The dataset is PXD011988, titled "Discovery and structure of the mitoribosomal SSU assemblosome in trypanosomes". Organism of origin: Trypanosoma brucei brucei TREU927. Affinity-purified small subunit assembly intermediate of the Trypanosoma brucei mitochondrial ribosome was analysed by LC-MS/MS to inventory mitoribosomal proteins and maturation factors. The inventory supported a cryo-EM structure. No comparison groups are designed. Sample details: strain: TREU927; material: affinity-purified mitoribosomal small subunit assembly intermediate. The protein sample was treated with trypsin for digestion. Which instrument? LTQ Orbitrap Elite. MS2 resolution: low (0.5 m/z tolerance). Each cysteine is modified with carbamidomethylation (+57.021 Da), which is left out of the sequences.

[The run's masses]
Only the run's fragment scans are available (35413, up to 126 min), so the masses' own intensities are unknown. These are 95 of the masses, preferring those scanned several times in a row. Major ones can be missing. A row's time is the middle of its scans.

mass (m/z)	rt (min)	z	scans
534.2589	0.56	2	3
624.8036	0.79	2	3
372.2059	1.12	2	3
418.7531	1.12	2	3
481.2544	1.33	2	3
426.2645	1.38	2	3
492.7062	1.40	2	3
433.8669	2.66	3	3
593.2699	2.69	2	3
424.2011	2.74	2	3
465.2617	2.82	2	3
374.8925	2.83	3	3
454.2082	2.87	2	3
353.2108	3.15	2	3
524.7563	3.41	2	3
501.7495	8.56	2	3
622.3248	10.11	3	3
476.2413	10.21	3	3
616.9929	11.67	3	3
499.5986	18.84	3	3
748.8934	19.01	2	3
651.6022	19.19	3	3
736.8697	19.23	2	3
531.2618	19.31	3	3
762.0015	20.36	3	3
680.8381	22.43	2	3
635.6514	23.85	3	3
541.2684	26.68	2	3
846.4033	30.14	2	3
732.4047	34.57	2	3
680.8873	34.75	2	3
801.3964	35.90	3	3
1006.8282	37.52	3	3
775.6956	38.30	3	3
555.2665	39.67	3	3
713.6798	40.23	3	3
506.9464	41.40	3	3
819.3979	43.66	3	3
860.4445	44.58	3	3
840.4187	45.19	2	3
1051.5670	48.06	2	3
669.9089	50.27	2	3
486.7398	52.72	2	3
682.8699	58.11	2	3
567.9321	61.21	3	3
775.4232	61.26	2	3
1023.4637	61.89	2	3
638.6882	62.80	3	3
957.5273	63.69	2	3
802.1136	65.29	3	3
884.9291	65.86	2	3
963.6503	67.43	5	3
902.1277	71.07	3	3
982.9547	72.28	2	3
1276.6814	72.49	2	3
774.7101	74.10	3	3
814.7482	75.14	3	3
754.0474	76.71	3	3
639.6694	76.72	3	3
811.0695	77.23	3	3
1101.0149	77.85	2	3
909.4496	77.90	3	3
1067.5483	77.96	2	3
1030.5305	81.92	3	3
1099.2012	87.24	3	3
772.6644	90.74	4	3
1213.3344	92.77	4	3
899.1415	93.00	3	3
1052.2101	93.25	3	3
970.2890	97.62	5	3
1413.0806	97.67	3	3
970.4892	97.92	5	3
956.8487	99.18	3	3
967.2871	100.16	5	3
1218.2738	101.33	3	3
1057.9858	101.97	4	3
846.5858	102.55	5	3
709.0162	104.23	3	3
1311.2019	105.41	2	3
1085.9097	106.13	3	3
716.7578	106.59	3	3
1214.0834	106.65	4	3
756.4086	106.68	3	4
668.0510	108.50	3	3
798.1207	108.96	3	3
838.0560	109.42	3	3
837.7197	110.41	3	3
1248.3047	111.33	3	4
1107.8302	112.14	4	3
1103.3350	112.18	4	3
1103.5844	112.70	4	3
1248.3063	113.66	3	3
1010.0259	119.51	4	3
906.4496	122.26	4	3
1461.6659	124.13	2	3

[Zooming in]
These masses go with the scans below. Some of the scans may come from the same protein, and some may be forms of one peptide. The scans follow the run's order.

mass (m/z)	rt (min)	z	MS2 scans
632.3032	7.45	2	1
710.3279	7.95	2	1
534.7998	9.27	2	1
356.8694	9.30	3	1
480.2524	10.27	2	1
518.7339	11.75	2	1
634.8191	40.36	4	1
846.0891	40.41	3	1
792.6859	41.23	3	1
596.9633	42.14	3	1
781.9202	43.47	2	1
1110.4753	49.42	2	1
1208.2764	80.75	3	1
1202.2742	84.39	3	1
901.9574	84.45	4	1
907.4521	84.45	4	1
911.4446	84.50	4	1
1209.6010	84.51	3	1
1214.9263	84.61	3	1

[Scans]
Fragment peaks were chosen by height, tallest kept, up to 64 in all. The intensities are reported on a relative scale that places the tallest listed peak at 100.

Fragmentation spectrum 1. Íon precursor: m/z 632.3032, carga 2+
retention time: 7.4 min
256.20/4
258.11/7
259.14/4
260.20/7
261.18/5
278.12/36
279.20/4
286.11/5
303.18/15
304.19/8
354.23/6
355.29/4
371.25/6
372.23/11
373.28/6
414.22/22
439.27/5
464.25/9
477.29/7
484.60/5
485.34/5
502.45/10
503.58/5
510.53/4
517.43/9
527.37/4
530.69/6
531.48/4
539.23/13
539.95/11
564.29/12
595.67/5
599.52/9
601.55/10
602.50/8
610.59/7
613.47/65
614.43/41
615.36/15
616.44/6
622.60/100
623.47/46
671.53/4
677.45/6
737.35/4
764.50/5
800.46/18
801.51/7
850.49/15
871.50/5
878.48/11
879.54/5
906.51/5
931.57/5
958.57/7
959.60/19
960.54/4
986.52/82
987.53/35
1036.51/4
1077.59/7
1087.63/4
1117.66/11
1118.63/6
Top candidate: ARADLGSEADMK
Match probability: 0.95
Explained peaks:
  278.12 y2 +MK
  464.25 y4 +AD
  737.35 y7 +GSE
  850.49 y8 +L
  1036.51 y10 +AD
  414.22 b4
  527.37 b5 +L
  671.53 b7 +GS
  800.46 b8 +E
  871.50 b9 +A
  986.52 b10 +D
  1117.66 b11 +M
  260.20 y2-H2O
  801.51 b8 M+1
  987.53 b10 M+1
  1118.63 b11 M+1

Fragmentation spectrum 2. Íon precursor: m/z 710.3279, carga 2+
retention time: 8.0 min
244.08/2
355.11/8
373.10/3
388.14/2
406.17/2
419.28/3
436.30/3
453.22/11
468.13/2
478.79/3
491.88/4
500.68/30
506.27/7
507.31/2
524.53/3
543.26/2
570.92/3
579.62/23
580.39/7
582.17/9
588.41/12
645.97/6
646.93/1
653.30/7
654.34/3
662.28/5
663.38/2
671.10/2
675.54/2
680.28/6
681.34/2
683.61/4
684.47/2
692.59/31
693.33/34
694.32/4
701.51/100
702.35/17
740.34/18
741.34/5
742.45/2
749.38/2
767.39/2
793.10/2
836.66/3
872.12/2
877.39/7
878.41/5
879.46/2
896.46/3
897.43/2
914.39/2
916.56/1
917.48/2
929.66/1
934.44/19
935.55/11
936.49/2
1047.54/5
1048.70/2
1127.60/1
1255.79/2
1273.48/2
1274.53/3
Top candidate: EDQLGHSFSGSQK
Match probability: 0.99
Explained peaks:
  419.28 y4
  506.27 y5 +S
  653.30 y6 +F
  740.34 y7 +S
  877.39 y8 +H
  934.44 y9 +G
  1047.54 y10 +L
  588.41 y11++ +Q
  645.97 y12++ +D
  373.10 b3 +EDQ
  543.26 b5 +LG
  680.28 b6 +H
  767.39 b7 +S
  914.39 b8 +F
  355.11 b3-H2O
  468.13 b4-H2O
  662.28 b6-H2O
  896.46 b8-H2O
  701.51 p-H2O++
  507.31 y5 M+1
  654.34 y6 M+1
  663.38 b6-H2O M+1
  681.34 b6 M+1
  741.34 y7 M+1
  878.41 y8 M+1
  935.55 y9 M+1
  1048.70 y10 M+1

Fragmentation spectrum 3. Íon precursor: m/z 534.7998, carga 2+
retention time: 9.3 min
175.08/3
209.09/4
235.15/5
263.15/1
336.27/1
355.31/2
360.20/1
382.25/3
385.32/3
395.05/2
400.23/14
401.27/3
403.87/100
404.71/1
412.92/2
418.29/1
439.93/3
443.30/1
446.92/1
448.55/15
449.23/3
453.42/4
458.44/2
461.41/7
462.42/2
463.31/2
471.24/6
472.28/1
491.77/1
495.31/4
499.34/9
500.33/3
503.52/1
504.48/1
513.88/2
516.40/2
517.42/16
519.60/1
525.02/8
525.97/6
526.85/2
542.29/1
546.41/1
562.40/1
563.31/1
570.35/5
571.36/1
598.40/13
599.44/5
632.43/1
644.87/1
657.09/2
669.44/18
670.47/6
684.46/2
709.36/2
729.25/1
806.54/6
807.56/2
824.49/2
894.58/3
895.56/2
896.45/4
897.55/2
Top candidate: YVHAVNPIR
Match probability: 0.99
Explained peaks:
  175.08 y1 +R
  385.32 y3 +PI
  499.34 y4 +N
  598.40 y5 +V
  669.44 y6 +A
  806.54 y7 +H
  403.87 y7++
  400.23 b3 +YVH
  471.24 b4 +A
  570.35 b5 +V
  894.58 b8 +NPI
  382.25 b3-H2O
  235.15 a2
  401.27 b3 M+1
  472.28 b4 M+1
  500.33 y4 M+1
  571.36 b5 M+1
  599.44 y5 M+1
  670.47 y6 M+1
  807.56 y7 M+1
  895.56 b8 M+1

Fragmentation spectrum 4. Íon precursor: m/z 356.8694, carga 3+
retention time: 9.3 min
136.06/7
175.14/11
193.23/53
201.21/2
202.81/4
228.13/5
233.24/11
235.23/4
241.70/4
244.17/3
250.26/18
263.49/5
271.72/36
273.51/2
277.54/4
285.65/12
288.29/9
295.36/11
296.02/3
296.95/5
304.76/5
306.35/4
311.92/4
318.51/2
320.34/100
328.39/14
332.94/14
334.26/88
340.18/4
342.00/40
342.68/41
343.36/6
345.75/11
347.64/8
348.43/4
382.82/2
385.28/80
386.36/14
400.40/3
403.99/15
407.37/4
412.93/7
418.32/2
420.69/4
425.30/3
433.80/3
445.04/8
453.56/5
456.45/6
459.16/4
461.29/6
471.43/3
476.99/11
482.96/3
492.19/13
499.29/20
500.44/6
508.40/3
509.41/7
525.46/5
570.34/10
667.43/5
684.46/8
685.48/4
Same neutral mass as scan 3, in a different charge state and at about the same time. Shared peaks include that scan's b5, y1, y3, y4 and y7++.
Top candidate: YVHAVNPIR
Match probability: 0.99
Explained peaks:
  175.14 y1 +R
  288.29 y2 +I
  385.28 y3 +P
  193.23 y3++
  499.29 y4 +N
  250.26 y4++
  403.99 y7++ +HAV
  570.34 b5
  285.65 b5++
  684.46 b6 +N
  342.68 b6++
  386.36 y3 M+1
  500.44 y4 M+1
  685.48 b6 M+1

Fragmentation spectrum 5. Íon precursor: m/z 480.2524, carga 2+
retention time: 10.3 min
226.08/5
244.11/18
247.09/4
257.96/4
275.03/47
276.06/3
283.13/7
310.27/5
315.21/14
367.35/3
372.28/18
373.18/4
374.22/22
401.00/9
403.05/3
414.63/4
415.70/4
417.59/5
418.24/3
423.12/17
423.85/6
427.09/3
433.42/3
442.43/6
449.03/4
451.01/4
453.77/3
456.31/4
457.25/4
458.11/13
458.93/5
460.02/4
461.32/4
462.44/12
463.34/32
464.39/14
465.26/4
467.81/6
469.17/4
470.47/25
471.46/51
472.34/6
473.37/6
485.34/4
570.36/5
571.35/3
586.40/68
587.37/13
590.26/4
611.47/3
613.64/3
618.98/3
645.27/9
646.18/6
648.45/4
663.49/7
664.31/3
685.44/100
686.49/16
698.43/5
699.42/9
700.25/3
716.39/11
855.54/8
Top candidate: NCVTLGAPK
Match probability: 0.99
Explained peaks:
  244.11 y2 +PK
  315.21 y3 +A
  372.28 y4 +G
  485.34 y5 +L
  586.40 y6 +T
  685.44 y7 +V
  275.03 b2 +NC
  374.22 b3 +V
  645.27 b6 +TLG
  716.39 b7 +A
  457.25 b4-H2O
  458.11 b4-NH3
  570.36 b5-H2O
  698.43 b7-H2O
  699.42 b7-NH3
  247.09 a2
  471.46 p-H2O++
  373.18 y4 M+1
  458.93 b4-NH3 M+1
  587.37 y6 M+1
  686.49 y7 M+1
  700.25 b7-NH3 M+1

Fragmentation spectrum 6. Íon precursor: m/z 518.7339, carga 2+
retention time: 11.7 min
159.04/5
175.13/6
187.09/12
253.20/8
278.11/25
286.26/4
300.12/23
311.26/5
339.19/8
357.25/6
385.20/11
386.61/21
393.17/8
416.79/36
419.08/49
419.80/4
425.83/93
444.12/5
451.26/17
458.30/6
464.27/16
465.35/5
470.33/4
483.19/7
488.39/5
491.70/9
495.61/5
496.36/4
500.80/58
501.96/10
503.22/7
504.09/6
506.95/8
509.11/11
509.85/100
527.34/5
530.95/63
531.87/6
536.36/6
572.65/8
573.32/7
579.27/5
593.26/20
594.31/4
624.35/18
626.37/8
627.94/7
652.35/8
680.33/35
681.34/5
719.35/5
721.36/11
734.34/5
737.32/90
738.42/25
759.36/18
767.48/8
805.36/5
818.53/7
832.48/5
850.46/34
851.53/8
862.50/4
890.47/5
Relative to scan 1, this peptide measures about 227.14 Da lighter. Recurring here: that scan's y2, y4, y7 and y8. Moved by the same mass: scan 1's b4 to 187.09 (b2 here), b5 to 300.12 (b3 here), b7 to 444.12 (b5 here), b8 to 573.32 (b6 here), b10 to 759.36 (b8 here).
Top candidate: ADLGSEADMK
Match probability: 0.99
Explained peaks:
  278.11 y2 +MK
  393.17 y3 +D
  464.27 y4 +A
  593.26 y5 +E
  680.33 y6 +S
  737.32 y7 +G
  850.46 y8 +L
  425.83 y8++
  483.19 y9++ +D
  187.09 b2 +AD
  300.12 b3 +L
  357.25 b4 +G
  444.12 b5 +S
  573.32 b6 +E
  759.36 b8 +AD
  890.47 b9 +M
  719.35 y7-H2O
  832.48 y8-H2O
  339.19 b4-H2O
  626.37 b7-H2O
  159.04 a2
  509.85 p-H2O++
  465.35 y4 M+1
  594.31 y5 M+1
  681.34 y6 M+1
  738.42 y7 M+1
  851.53 y8 M+1

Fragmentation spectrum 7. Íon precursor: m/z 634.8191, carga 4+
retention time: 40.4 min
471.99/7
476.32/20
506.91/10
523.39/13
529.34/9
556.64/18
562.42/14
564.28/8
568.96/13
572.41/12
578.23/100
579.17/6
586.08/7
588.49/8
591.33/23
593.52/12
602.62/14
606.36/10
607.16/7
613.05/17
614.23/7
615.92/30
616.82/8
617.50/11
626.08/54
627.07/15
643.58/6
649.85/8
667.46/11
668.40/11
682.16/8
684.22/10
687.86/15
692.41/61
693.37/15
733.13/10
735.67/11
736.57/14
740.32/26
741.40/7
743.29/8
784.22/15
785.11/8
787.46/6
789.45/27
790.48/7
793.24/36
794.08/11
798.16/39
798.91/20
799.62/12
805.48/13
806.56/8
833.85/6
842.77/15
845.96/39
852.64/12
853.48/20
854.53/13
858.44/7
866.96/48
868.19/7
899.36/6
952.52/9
Top candidate: RYSEGFLVNHYVEHLTDTTVR
Match probability: 0.99
Explained peaks:
  476.32 y4
  591.33 y5 +D
  692.41 y6 +T
  805.48 y7 +L
  586.08 y10++ +VEH
  667.46 y11++ +Y
  793.24 y13++ +NH
  740.32 b6
  853.48 b7 +L
  952.52 b8 +V
  602.62 b10++ +NH
  798.16 b13++ +YVE
  578.23 b14+++ +H
  787.46 y7-H2O
  693.37 y6 M+1
  741.40 b6 M+1
  806.56 y7 M+1
  854.53 b7 M+1

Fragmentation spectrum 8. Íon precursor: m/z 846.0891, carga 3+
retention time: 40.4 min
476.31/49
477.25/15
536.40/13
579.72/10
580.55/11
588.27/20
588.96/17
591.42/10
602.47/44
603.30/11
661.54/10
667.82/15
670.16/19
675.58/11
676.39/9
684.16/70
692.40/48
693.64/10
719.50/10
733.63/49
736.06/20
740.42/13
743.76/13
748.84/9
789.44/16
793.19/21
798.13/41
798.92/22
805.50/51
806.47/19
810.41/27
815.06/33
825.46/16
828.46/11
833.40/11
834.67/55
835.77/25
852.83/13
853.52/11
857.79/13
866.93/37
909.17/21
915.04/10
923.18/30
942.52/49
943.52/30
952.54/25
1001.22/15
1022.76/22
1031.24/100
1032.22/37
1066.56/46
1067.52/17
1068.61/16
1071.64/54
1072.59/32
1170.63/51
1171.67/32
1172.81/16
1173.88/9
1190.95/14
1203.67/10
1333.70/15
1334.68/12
The same neutral mass as scan 7, in a different charge state and at about the same time. Shared peaks include that scan's b8, b10++, b13++, y4, y5, y6, y7 and y13++.
Top candidate: RYSEGFLVNHYVEHLTDTTVR
Match probability: 0.99
Explained peaks:
  476.31 y4
  591.42 y5 +D
  692.40 y6 +T
  805.50 y7 +L
  942.52 y8 +H
  1071.64 y9 +E
  1170.63 y10 +V
  1333.70 y11 +Y
  736.06 y12++ +H
  793.19 y13++ +N
  1001.22 y17++
  1190.95 y20++ +YSE
  740.42 b6
  853.52 b7 +L
  952.54 b8 +V
  1066.56 b9 +N
  1203.67 b10 +H
  602.47 b10++
  684.16 b11++ +Y
  733.63 b12++ +V
  798.13 b13++ +E
  923.18 b15++ +HL
  1031.24 b17++ +TD
  825.46 a7
  536.40 y9++ or b4
  667.82 y11++ or y17+++
  477.25 y4 M+1
  806.47 y7 M+1
  943.52 y8 M+1
  1067.52 b9 M+1
  1072.59 y9 M+1
  1171.67 y10 M+1
  1334.68 y11 M+1

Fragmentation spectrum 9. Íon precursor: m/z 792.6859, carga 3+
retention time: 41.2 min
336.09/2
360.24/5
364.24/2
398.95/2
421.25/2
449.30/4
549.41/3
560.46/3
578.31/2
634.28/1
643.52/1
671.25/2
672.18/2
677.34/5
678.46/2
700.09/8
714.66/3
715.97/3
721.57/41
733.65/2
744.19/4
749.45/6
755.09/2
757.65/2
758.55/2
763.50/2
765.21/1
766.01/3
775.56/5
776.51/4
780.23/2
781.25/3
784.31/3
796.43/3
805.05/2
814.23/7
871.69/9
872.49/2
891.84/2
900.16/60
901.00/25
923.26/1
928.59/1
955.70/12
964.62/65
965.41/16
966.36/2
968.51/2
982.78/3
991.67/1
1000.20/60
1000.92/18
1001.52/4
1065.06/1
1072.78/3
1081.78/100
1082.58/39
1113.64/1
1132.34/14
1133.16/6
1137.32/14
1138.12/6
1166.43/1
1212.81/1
Top candidate: LTYAEGDEVWDEGDYAQMKR
Match probability: 0.99
Explained peaks:
  796.43 y6
  968.51 y8 +GD
  549.41 y9++ +E
  700.09 y11++ +WD
  871.69 y14++ +DEV
  900.16 y15++ +G
  964.62 y16++ +E
  1000.20 y17++ +A
  1081.78 y18++ +Y
  721.57 y18+++
  1132.34 y19++ +T
  449.30 b4
  578.31 b5 +E
  955.70 y16-H2O++
  360.24 b3-H2O
  421.25 a4

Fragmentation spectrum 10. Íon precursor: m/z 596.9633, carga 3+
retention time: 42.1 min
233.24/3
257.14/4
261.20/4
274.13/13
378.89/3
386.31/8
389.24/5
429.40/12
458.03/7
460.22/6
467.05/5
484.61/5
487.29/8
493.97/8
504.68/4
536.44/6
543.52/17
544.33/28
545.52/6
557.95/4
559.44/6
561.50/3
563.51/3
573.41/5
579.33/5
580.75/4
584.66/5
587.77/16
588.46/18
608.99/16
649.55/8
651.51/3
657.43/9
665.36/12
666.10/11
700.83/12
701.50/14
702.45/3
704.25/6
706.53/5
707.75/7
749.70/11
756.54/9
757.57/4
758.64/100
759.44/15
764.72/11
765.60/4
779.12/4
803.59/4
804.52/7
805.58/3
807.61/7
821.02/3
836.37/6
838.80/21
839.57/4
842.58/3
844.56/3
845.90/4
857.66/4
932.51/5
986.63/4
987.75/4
Top candidate: LCDALMVETPLHAYR
Match probability: 0.99
Explained peaks:
  756.54 y6
  429.40 y7++ +T
  986.63 y8 +E
  493.97 y8++
  543.52 y9++ +V
  608.99 y10++ +M
  665.36 y11++ +L
  700.83 y12++ +A
  758.64 y13++ +D
  838.80 y14++ +C
  274.13 b2 +LC
  389.24 b3 +D
  460.22 b4 +A
  573.41 b5 +L
  704.25 b6 +M
  932.51 b8 +VE
  757.57 y6 M+1

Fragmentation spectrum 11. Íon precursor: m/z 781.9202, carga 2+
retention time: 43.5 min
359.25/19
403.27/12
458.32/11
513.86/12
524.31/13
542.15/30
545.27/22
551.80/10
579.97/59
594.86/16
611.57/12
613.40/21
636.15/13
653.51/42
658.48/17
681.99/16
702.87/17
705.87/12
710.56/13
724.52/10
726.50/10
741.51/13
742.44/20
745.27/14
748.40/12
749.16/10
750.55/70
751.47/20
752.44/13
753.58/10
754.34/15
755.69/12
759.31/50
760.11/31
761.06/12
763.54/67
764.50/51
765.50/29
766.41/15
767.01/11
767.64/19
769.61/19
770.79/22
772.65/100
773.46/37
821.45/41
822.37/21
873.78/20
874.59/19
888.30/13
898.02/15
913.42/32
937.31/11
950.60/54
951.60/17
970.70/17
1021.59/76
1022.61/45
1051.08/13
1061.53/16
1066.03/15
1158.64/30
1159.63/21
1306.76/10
Top candidate: GTVFHAEYLSVALR
Match probability: 0.99
Explained peaks:
  359.25 y3 +ALR
  458.32 y4 +V
  545.27 y5 +S
  658.48 y6 +L
  821.45 y7 +Y
  950.60 y8 +E
  1021.59 y9 +A
  1158.64 y10 +H
  579.97 y10++
  653.51 y11++ +F
  702.87 y12++ +V
  542.15 b5
  613.40 b6 +A
  742.44 b7 +E
  524.31 b5-H2O
  772.65 p-H2O++
  822.37 y7 M+1
  951.60 y8 M+1
  1022.61 y9 M+1
  1159.63 y10 M+1

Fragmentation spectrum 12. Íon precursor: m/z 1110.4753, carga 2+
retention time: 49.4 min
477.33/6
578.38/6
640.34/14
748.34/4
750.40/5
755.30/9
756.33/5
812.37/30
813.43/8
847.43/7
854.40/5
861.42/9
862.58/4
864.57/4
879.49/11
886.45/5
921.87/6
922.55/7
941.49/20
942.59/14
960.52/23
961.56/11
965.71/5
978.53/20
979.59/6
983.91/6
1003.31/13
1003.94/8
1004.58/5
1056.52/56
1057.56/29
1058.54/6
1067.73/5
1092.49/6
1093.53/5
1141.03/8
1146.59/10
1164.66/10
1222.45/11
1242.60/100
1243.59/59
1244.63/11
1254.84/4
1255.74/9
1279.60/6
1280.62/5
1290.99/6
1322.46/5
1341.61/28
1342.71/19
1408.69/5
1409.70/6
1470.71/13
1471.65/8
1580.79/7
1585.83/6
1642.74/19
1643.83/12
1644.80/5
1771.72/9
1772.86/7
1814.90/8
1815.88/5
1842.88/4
Relative to scan 9, the neutral mass is about 156.10 Da lighter. Recurring here: scan 9's b5. Shifted by that mass, divided by the ion's charge: that scan's y6 to 640.34 (y5 here), y8 to 812.37 (y7 here), y16++ to 886.45 (y15++ here), y17++ to 921.87 (y16++ here).
Top candidate: LTYAEGDEVWDEGDYAQMK
Match probability: 0.99
Explained peaks:
  477.33 y4
  640.34 y5 +Y
  755.30 y6 +D
  812.37 y7 +G
  941.49 y8 +E
  1056.52 y9 +D
  1242.60 y10 +W
  1341.61 y11 +V
  1470.71 y12 +E
  1585.83 y13 +D
  1642.74 y14 +G
  1771.72 y15 +E
  886.45 y15++
  1842.88 y16 +A
  921.87 y16++
  578.38 b5
  750.40 b7 +GD
  879.49 b8 +E
  978.53 b9 +V
  1164.66 b10 +W
  1279.60 b11 +D
  1408.69 b12 +E
  1580.79 b14 +GD
  1814.90 b16 +YA
  861.42 b8-H2O
  960.52 b9-H2O
  1146.59 b10-H2O
  756.33 y6 M+1
  813.43 y7 M+1
  862.58 b8-H2O M+1
  942.59 y8 M+1
  961.56 b9-H2O M+1
  979.59 b9 M+1
  1057.56 y9 M+1
  1243.59 y10 M+1
  1280.62 b11 M+1
  1342.71 y11 M+1
  1471.65 y12 M+1
  1643.83 y14 M+1
  1772.86 y15 M+1
  1815.88 b16 M+1

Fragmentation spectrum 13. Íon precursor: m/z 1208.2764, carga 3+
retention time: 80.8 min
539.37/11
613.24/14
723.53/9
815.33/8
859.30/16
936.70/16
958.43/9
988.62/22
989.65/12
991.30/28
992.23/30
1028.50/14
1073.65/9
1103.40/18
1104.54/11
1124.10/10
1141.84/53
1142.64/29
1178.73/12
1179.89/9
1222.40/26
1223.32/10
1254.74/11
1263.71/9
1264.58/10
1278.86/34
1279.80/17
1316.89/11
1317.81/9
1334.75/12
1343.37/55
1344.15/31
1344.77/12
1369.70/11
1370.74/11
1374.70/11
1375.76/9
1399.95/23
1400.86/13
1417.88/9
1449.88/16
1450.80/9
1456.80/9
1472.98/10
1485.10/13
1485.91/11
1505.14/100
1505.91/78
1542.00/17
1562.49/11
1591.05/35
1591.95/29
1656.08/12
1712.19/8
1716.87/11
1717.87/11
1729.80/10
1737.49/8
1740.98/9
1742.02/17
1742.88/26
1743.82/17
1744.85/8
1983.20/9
Top candidate: VVLEGDPLIELPVTGAEGDPFVHCGEILLM[Oxidation]DNR selected as M+2
Match probability: 0.45
Could also be: VVLEGDPLIELPVTGAEGDPFVHCGEILLM[Oxidation]DN[Deamidated]R selected as M+1 (prob. 0.40)
Explained peaks under the best match:
  1716.87 y14
  1073.65 y19++
  1124.10 y20++ +T
  1222.40 y22++ +PV
  815.33 y22+++
  1278.86 y23++ +L
  1343.37 y24++ +E
  1399.95 y25++ +I
  1505.14 y27++ +PL
  1562.49 y28++ +D
  1591.05 y29++ +G
  1712.19 y31++ +LE
  1141.84 y31+++
  613.24 b6
  1178.73 b11
  1374.70 b13 +PV
  936.70 b9 or y16-NH3++
  1179.89 b11 M+1
  1375.76 b13 M+1
  1717.87 y14 M+1

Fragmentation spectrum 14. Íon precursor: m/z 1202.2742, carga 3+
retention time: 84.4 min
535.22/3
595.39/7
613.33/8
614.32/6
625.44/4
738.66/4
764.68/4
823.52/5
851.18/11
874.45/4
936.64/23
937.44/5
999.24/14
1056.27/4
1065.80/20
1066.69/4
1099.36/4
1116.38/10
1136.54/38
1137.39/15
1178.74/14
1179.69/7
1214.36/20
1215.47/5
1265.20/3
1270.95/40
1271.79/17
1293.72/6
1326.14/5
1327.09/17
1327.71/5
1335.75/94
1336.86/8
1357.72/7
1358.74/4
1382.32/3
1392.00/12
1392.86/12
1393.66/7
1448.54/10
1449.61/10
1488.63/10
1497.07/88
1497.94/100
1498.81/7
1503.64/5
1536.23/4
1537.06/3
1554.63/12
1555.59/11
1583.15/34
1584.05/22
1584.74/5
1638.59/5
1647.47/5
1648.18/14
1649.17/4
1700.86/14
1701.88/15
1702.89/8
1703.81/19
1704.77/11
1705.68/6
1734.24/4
Top candidate: VVLEGDPLIELPVTGAEGDPFVHCGEILLMDNR
Match probability: 0.90
Explained peaks:
  535.22 y4
  874.45 y7 +ILL
  1357.72 y11
  1700.86 y14 +PFV
  851.18 y14++
  1116.38 y20++
  1214.36 y22++ +PV
  1270.95 y23++ +L
  1392.00 y25++ +IE
  1448.54 y26++ +L
  1497.07 y27++ +P
  1554.63 y28++ +D
  1583.15 y29++ +G
  1647.47 y30++ +E
  1703.81 y31++ +L
  1136.54 y31+++
  613.33 b6
  823.52 b8 +PL
  936.64 b9 +I
  1178.74 b11 +EL
  595.39 b6-H2O
  1065.80 y19++ or b10
  937.44 b9 M+1
  1179.69 b11 M+1
  1358.74 y11 M+1
  1701.88 y14 M+1

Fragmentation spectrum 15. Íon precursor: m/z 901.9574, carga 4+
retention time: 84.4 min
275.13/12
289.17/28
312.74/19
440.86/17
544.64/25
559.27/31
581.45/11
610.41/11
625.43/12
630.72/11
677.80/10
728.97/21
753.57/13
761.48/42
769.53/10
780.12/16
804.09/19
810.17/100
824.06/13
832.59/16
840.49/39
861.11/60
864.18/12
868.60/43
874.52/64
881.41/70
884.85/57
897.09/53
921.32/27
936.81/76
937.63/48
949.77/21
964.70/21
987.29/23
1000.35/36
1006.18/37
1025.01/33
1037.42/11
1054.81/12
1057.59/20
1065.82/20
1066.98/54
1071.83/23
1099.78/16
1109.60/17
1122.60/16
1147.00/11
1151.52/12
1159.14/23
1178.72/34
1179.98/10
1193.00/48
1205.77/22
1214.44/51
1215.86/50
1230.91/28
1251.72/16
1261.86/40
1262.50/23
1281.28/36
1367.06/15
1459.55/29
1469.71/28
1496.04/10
Same neutral mass as scan 14, at another charge and at about the same time. Recurring here: that scan's b11, y7 and y22++.
Top candidate: VVLEGDPLIELPVTGAEGDPFVHCGEILLMDNR
Match probability: 0.90
Explained peaks:
  289.17 y2 +NR
  761.48 y6
  874.52 y7 +I
  728.97 y12++
  1037.42 y18++
  1214.44 y22++
  810.17 y22+++
  1178.72 b11
  1193.00 b23++
  936.81 y16++ or b9
  1065.82 y19++ or b10

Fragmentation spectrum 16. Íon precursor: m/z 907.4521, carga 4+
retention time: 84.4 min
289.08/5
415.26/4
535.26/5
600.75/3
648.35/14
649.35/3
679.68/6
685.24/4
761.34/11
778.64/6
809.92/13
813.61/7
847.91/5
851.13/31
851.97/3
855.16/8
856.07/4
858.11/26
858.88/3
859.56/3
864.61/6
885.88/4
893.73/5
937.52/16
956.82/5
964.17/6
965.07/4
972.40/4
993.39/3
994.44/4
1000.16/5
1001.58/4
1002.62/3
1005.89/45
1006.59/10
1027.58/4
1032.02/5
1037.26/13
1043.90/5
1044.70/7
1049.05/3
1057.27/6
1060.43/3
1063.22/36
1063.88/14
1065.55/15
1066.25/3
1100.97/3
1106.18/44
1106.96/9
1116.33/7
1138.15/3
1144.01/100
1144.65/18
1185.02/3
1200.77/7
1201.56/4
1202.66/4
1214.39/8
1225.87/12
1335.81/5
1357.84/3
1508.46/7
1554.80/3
Relative to scan 14, the neutral mass is about 21.98 Da heavier. The peaks in common include that scan's y4, y11, y14++, y20++ and y22++. Shifted by that mass, divided by the ion's charge: scan 14's b11 to 1200.77, y31+++ to 1144.01.
Top candidate: VVLEGDPLIELPVTGAEGDPFVHCGEILLMDNR with a sodium ion in place of a proton (+21.982 Da) (unlocalised)
Match probability: 0.90
Explained peaks:
  289.08 y2 +NR
  535.26 y4 +MD
  648.35 y5 +L
  761.34 y6 +L
  1060.43 y9 +GEI
  1357.84 y11 +HC
  851.13 y14++ +PFV
  1001.58 y17++ +EGD
  1037.26 y18++ +A
  1065.55 y19++ +G
  1116.33 y20++ +T
  1214.39 y22++ +PV
  809.92 y22+++
  1005.89 y27+++
  1063.22 y29+++ +GD
  1106.18 y30+++ +E
  1144.01 y31+++ +L
  1200.77 b11
  1554.80 b15
  813.61 b16++ +A
  964.17 b19++ +EGD
  649.35 y5 M+1

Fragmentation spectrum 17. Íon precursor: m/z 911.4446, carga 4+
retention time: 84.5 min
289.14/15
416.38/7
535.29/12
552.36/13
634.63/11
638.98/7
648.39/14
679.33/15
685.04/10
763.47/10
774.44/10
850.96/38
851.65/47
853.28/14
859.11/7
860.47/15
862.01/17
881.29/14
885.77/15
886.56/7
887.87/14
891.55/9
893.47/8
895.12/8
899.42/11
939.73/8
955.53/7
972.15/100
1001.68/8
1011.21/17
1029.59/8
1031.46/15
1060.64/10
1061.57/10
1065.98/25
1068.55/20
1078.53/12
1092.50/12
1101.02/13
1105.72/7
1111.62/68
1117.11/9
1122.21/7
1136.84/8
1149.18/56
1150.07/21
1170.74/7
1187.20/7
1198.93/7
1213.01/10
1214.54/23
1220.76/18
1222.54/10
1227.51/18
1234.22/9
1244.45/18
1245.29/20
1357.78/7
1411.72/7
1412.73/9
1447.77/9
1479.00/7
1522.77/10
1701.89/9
Top candidate: no confident match

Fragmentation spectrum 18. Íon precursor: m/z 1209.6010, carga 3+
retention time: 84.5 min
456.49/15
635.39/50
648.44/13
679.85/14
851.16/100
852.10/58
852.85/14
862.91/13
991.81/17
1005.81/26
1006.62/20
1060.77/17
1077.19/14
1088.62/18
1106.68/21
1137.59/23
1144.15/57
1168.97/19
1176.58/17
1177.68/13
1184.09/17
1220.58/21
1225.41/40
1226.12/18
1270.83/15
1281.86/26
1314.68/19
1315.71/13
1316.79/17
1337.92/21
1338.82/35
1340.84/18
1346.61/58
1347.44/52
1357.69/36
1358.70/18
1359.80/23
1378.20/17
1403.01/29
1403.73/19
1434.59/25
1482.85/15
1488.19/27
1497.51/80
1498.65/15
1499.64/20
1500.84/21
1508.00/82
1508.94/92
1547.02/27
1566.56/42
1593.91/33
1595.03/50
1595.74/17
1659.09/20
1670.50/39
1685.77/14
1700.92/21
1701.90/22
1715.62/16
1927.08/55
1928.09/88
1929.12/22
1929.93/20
Top candidate: VVLEGDPLIELPVTGAEGDPFVHCGEILLMDNR with a sodium ion in place of a proton (+21.982 Da); the site is not settled
Match probability: 0.40
Explained peaks:
  648.44 y5
  1060.77 y9
  1220.58 y10 +C
  1357.69 y11 +H
  1700.92 y14 +PFV
  851.16 y14++
  1225.41 y22++
  1281.86 y23++ +L
  1346.61 y24++ +E
  1403.01 y25++ +I
  1508.00 y27++ +PL
  1005.81 y27+++
  1593.91 y29++ +GD
  1927.08 b19
  1547.02 b29++
  1176.58 y21++ or y32+++
  1358.70 y11 M+1
  1701.90 y14 M+1

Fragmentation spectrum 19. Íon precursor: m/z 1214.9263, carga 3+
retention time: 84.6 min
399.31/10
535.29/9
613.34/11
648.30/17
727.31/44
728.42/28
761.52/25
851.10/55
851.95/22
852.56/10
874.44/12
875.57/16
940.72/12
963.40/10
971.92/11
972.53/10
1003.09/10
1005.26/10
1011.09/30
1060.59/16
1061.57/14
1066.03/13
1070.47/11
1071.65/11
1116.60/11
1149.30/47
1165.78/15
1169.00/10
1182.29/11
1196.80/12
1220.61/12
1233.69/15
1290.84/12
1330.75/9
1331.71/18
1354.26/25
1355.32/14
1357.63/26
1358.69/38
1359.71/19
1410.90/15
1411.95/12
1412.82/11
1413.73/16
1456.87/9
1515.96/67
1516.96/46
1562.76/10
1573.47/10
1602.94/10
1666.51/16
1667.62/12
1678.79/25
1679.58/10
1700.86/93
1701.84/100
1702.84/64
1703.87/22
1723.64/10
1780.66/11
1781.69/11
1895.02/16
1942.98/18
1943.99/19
Relative to scan 14, the neutral mass is about 37.96 Da heavier. The peaks in common include scan 14's b6, y4, y7, y11, y14 and y14++. Moved by the same mass, divided by the ion's charge: scan 14's y25++ to 1410.90, y27++ to 1515.96, y28++ to 1573.47, y30++ to 1666.51, y31+++ to 1149.30.
Top candidate: VVLEGDPLIELPVTGAEGDPFVHCGEILLMDNR plus a potassium ion in place of a proton (+37.956 Da), site not determined
Match probability: 0.90
Explained peaks:
  535.29 y4
  648.30 y5 +L
  761.52 y6 +L
  874.44 y7 +I
  1060.59 y9 +GE
  1220.61 y10 +C
  1357.63 y11 +H
  1456.87 y12 +V
  1700.86 y14 +PF
  851.10 y14++
  1165.78 y21++
  1354.26 y24++ +E[Cation:K]LP
  1410.90 y25++ +I
  1515.96 y27++ +PL
  1011.09 y27+++
  1573.47 y28++ +D
  1666.51 y30++ +EG
  1149.30 y31+++ +L
  1182.29 y32+++ +V
  613.34 b6
  1942.98 b19
  971.92 b19++
  1701.84 y14 M+1
  1943.99 b19 M+1

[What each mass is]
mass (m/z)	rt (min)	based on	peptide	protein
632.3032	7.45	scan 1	ARADLGSEADMK	Fungal lipase-type domain-containing protein (Q38D50)
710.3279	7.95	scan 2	EDQLGHSFSGSQK	Fungal lipase-type domain-containing protein (Q38D50)
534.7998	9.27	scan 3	YVHAVNPIR	Fungal lipase-type domain-containing protein (Q38D50)
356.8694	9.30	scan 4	YVHAVNPIR	Fungal lipase-type domain-containing protein (Q38D50)
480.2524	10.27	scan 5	NCVTLGAPK	Fungal lipase-type domain-containing protein (Q38D50)
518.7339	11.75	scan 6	ADLGSEADMK	Fungal lipase-type domain-containing protein (Q38D50)
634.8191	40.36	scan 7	RYSEGFLVNHYVEHLTDTTVR	Fungal lipase-type domain-containing protein (Q38D50)
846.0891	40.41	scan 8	RYSEGFLVNHYVEHLTDTTVR	Fungal lipase-type domain-containing protein (Q38D50)
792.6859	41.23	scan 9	LTYAEGDEVWDEGDYAQMKR	Fungal lipase-type domain-containing protein (Q38D50)
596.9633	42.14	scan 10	LCDALMVETPLHAYR	Fungal lipase-type domain-containing protein (Q38D50)
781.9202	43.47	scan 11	GTVFHAEYLSVALR	Fungal lipase-type domain-containing protein (Q38D50)
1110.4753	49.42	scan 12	LTYAEGDEVWDEGDYAQMK	Fungal lipase-type domain-containing protein (Q38D50)
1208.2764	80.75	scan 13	VVLEGDPLIELPVTGAEGDPFVHCGEILLM[Oxidation]DNR selected as M+2 (uncertain)	Fungal lipase-type domain-containing protein (Q38D50)
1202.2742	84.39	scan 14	VVLEGDPLIELPVTGAEGDPFVHCGEILLMDNR	Fungal lipase-type domain-containing protein (Q38D50)
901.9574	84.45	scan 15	VVLEGDPLIELPVTGAEGDPFVHCGEILLMDNR	Fungal lipase-type domain-containing protein (Q38D50)
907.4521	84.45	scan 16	VVLEGDPLIELPVTGAEGDPFVHCGEILLMDNR, carrying a sodium ion in place of a proton (+21.982 Da) at an undetermined site	Fungal lipase-type domain-containing protein (Q38D50)
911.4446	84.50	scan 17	unknown	-
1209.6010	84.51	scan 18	VVLEGDPLIELPVTGAEGDPFVHCGEILLMDNR plus a sodium ion in place of a proton (+21.982 Da), site not determined (only a guess)	Fungal lipase-type domain-containing protein (Q38D50), if the peptide is right
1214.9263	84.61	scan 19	VVLEGDPLIELPVTGAEGDPFVHCGEILLMDNR with a potassium ion in place of a proton (+37.956 Da); the site is not settled	Fungal lipase-type domain-containing protein (Q38D50)

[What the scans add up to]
- Scans 1, 2, 3, 4, 5, 6, 7, 8, 9, 10, 11, 12, 13, 14, 15, 16 and 19: 11 peptides of Fungal lipase-type domain-containing protein (Tb09.211.4580, Q38D50). These scans cover residues 264-292, 322-330, 339-392 and 462-515 of its 524 residues. Scan 18 may belong here too.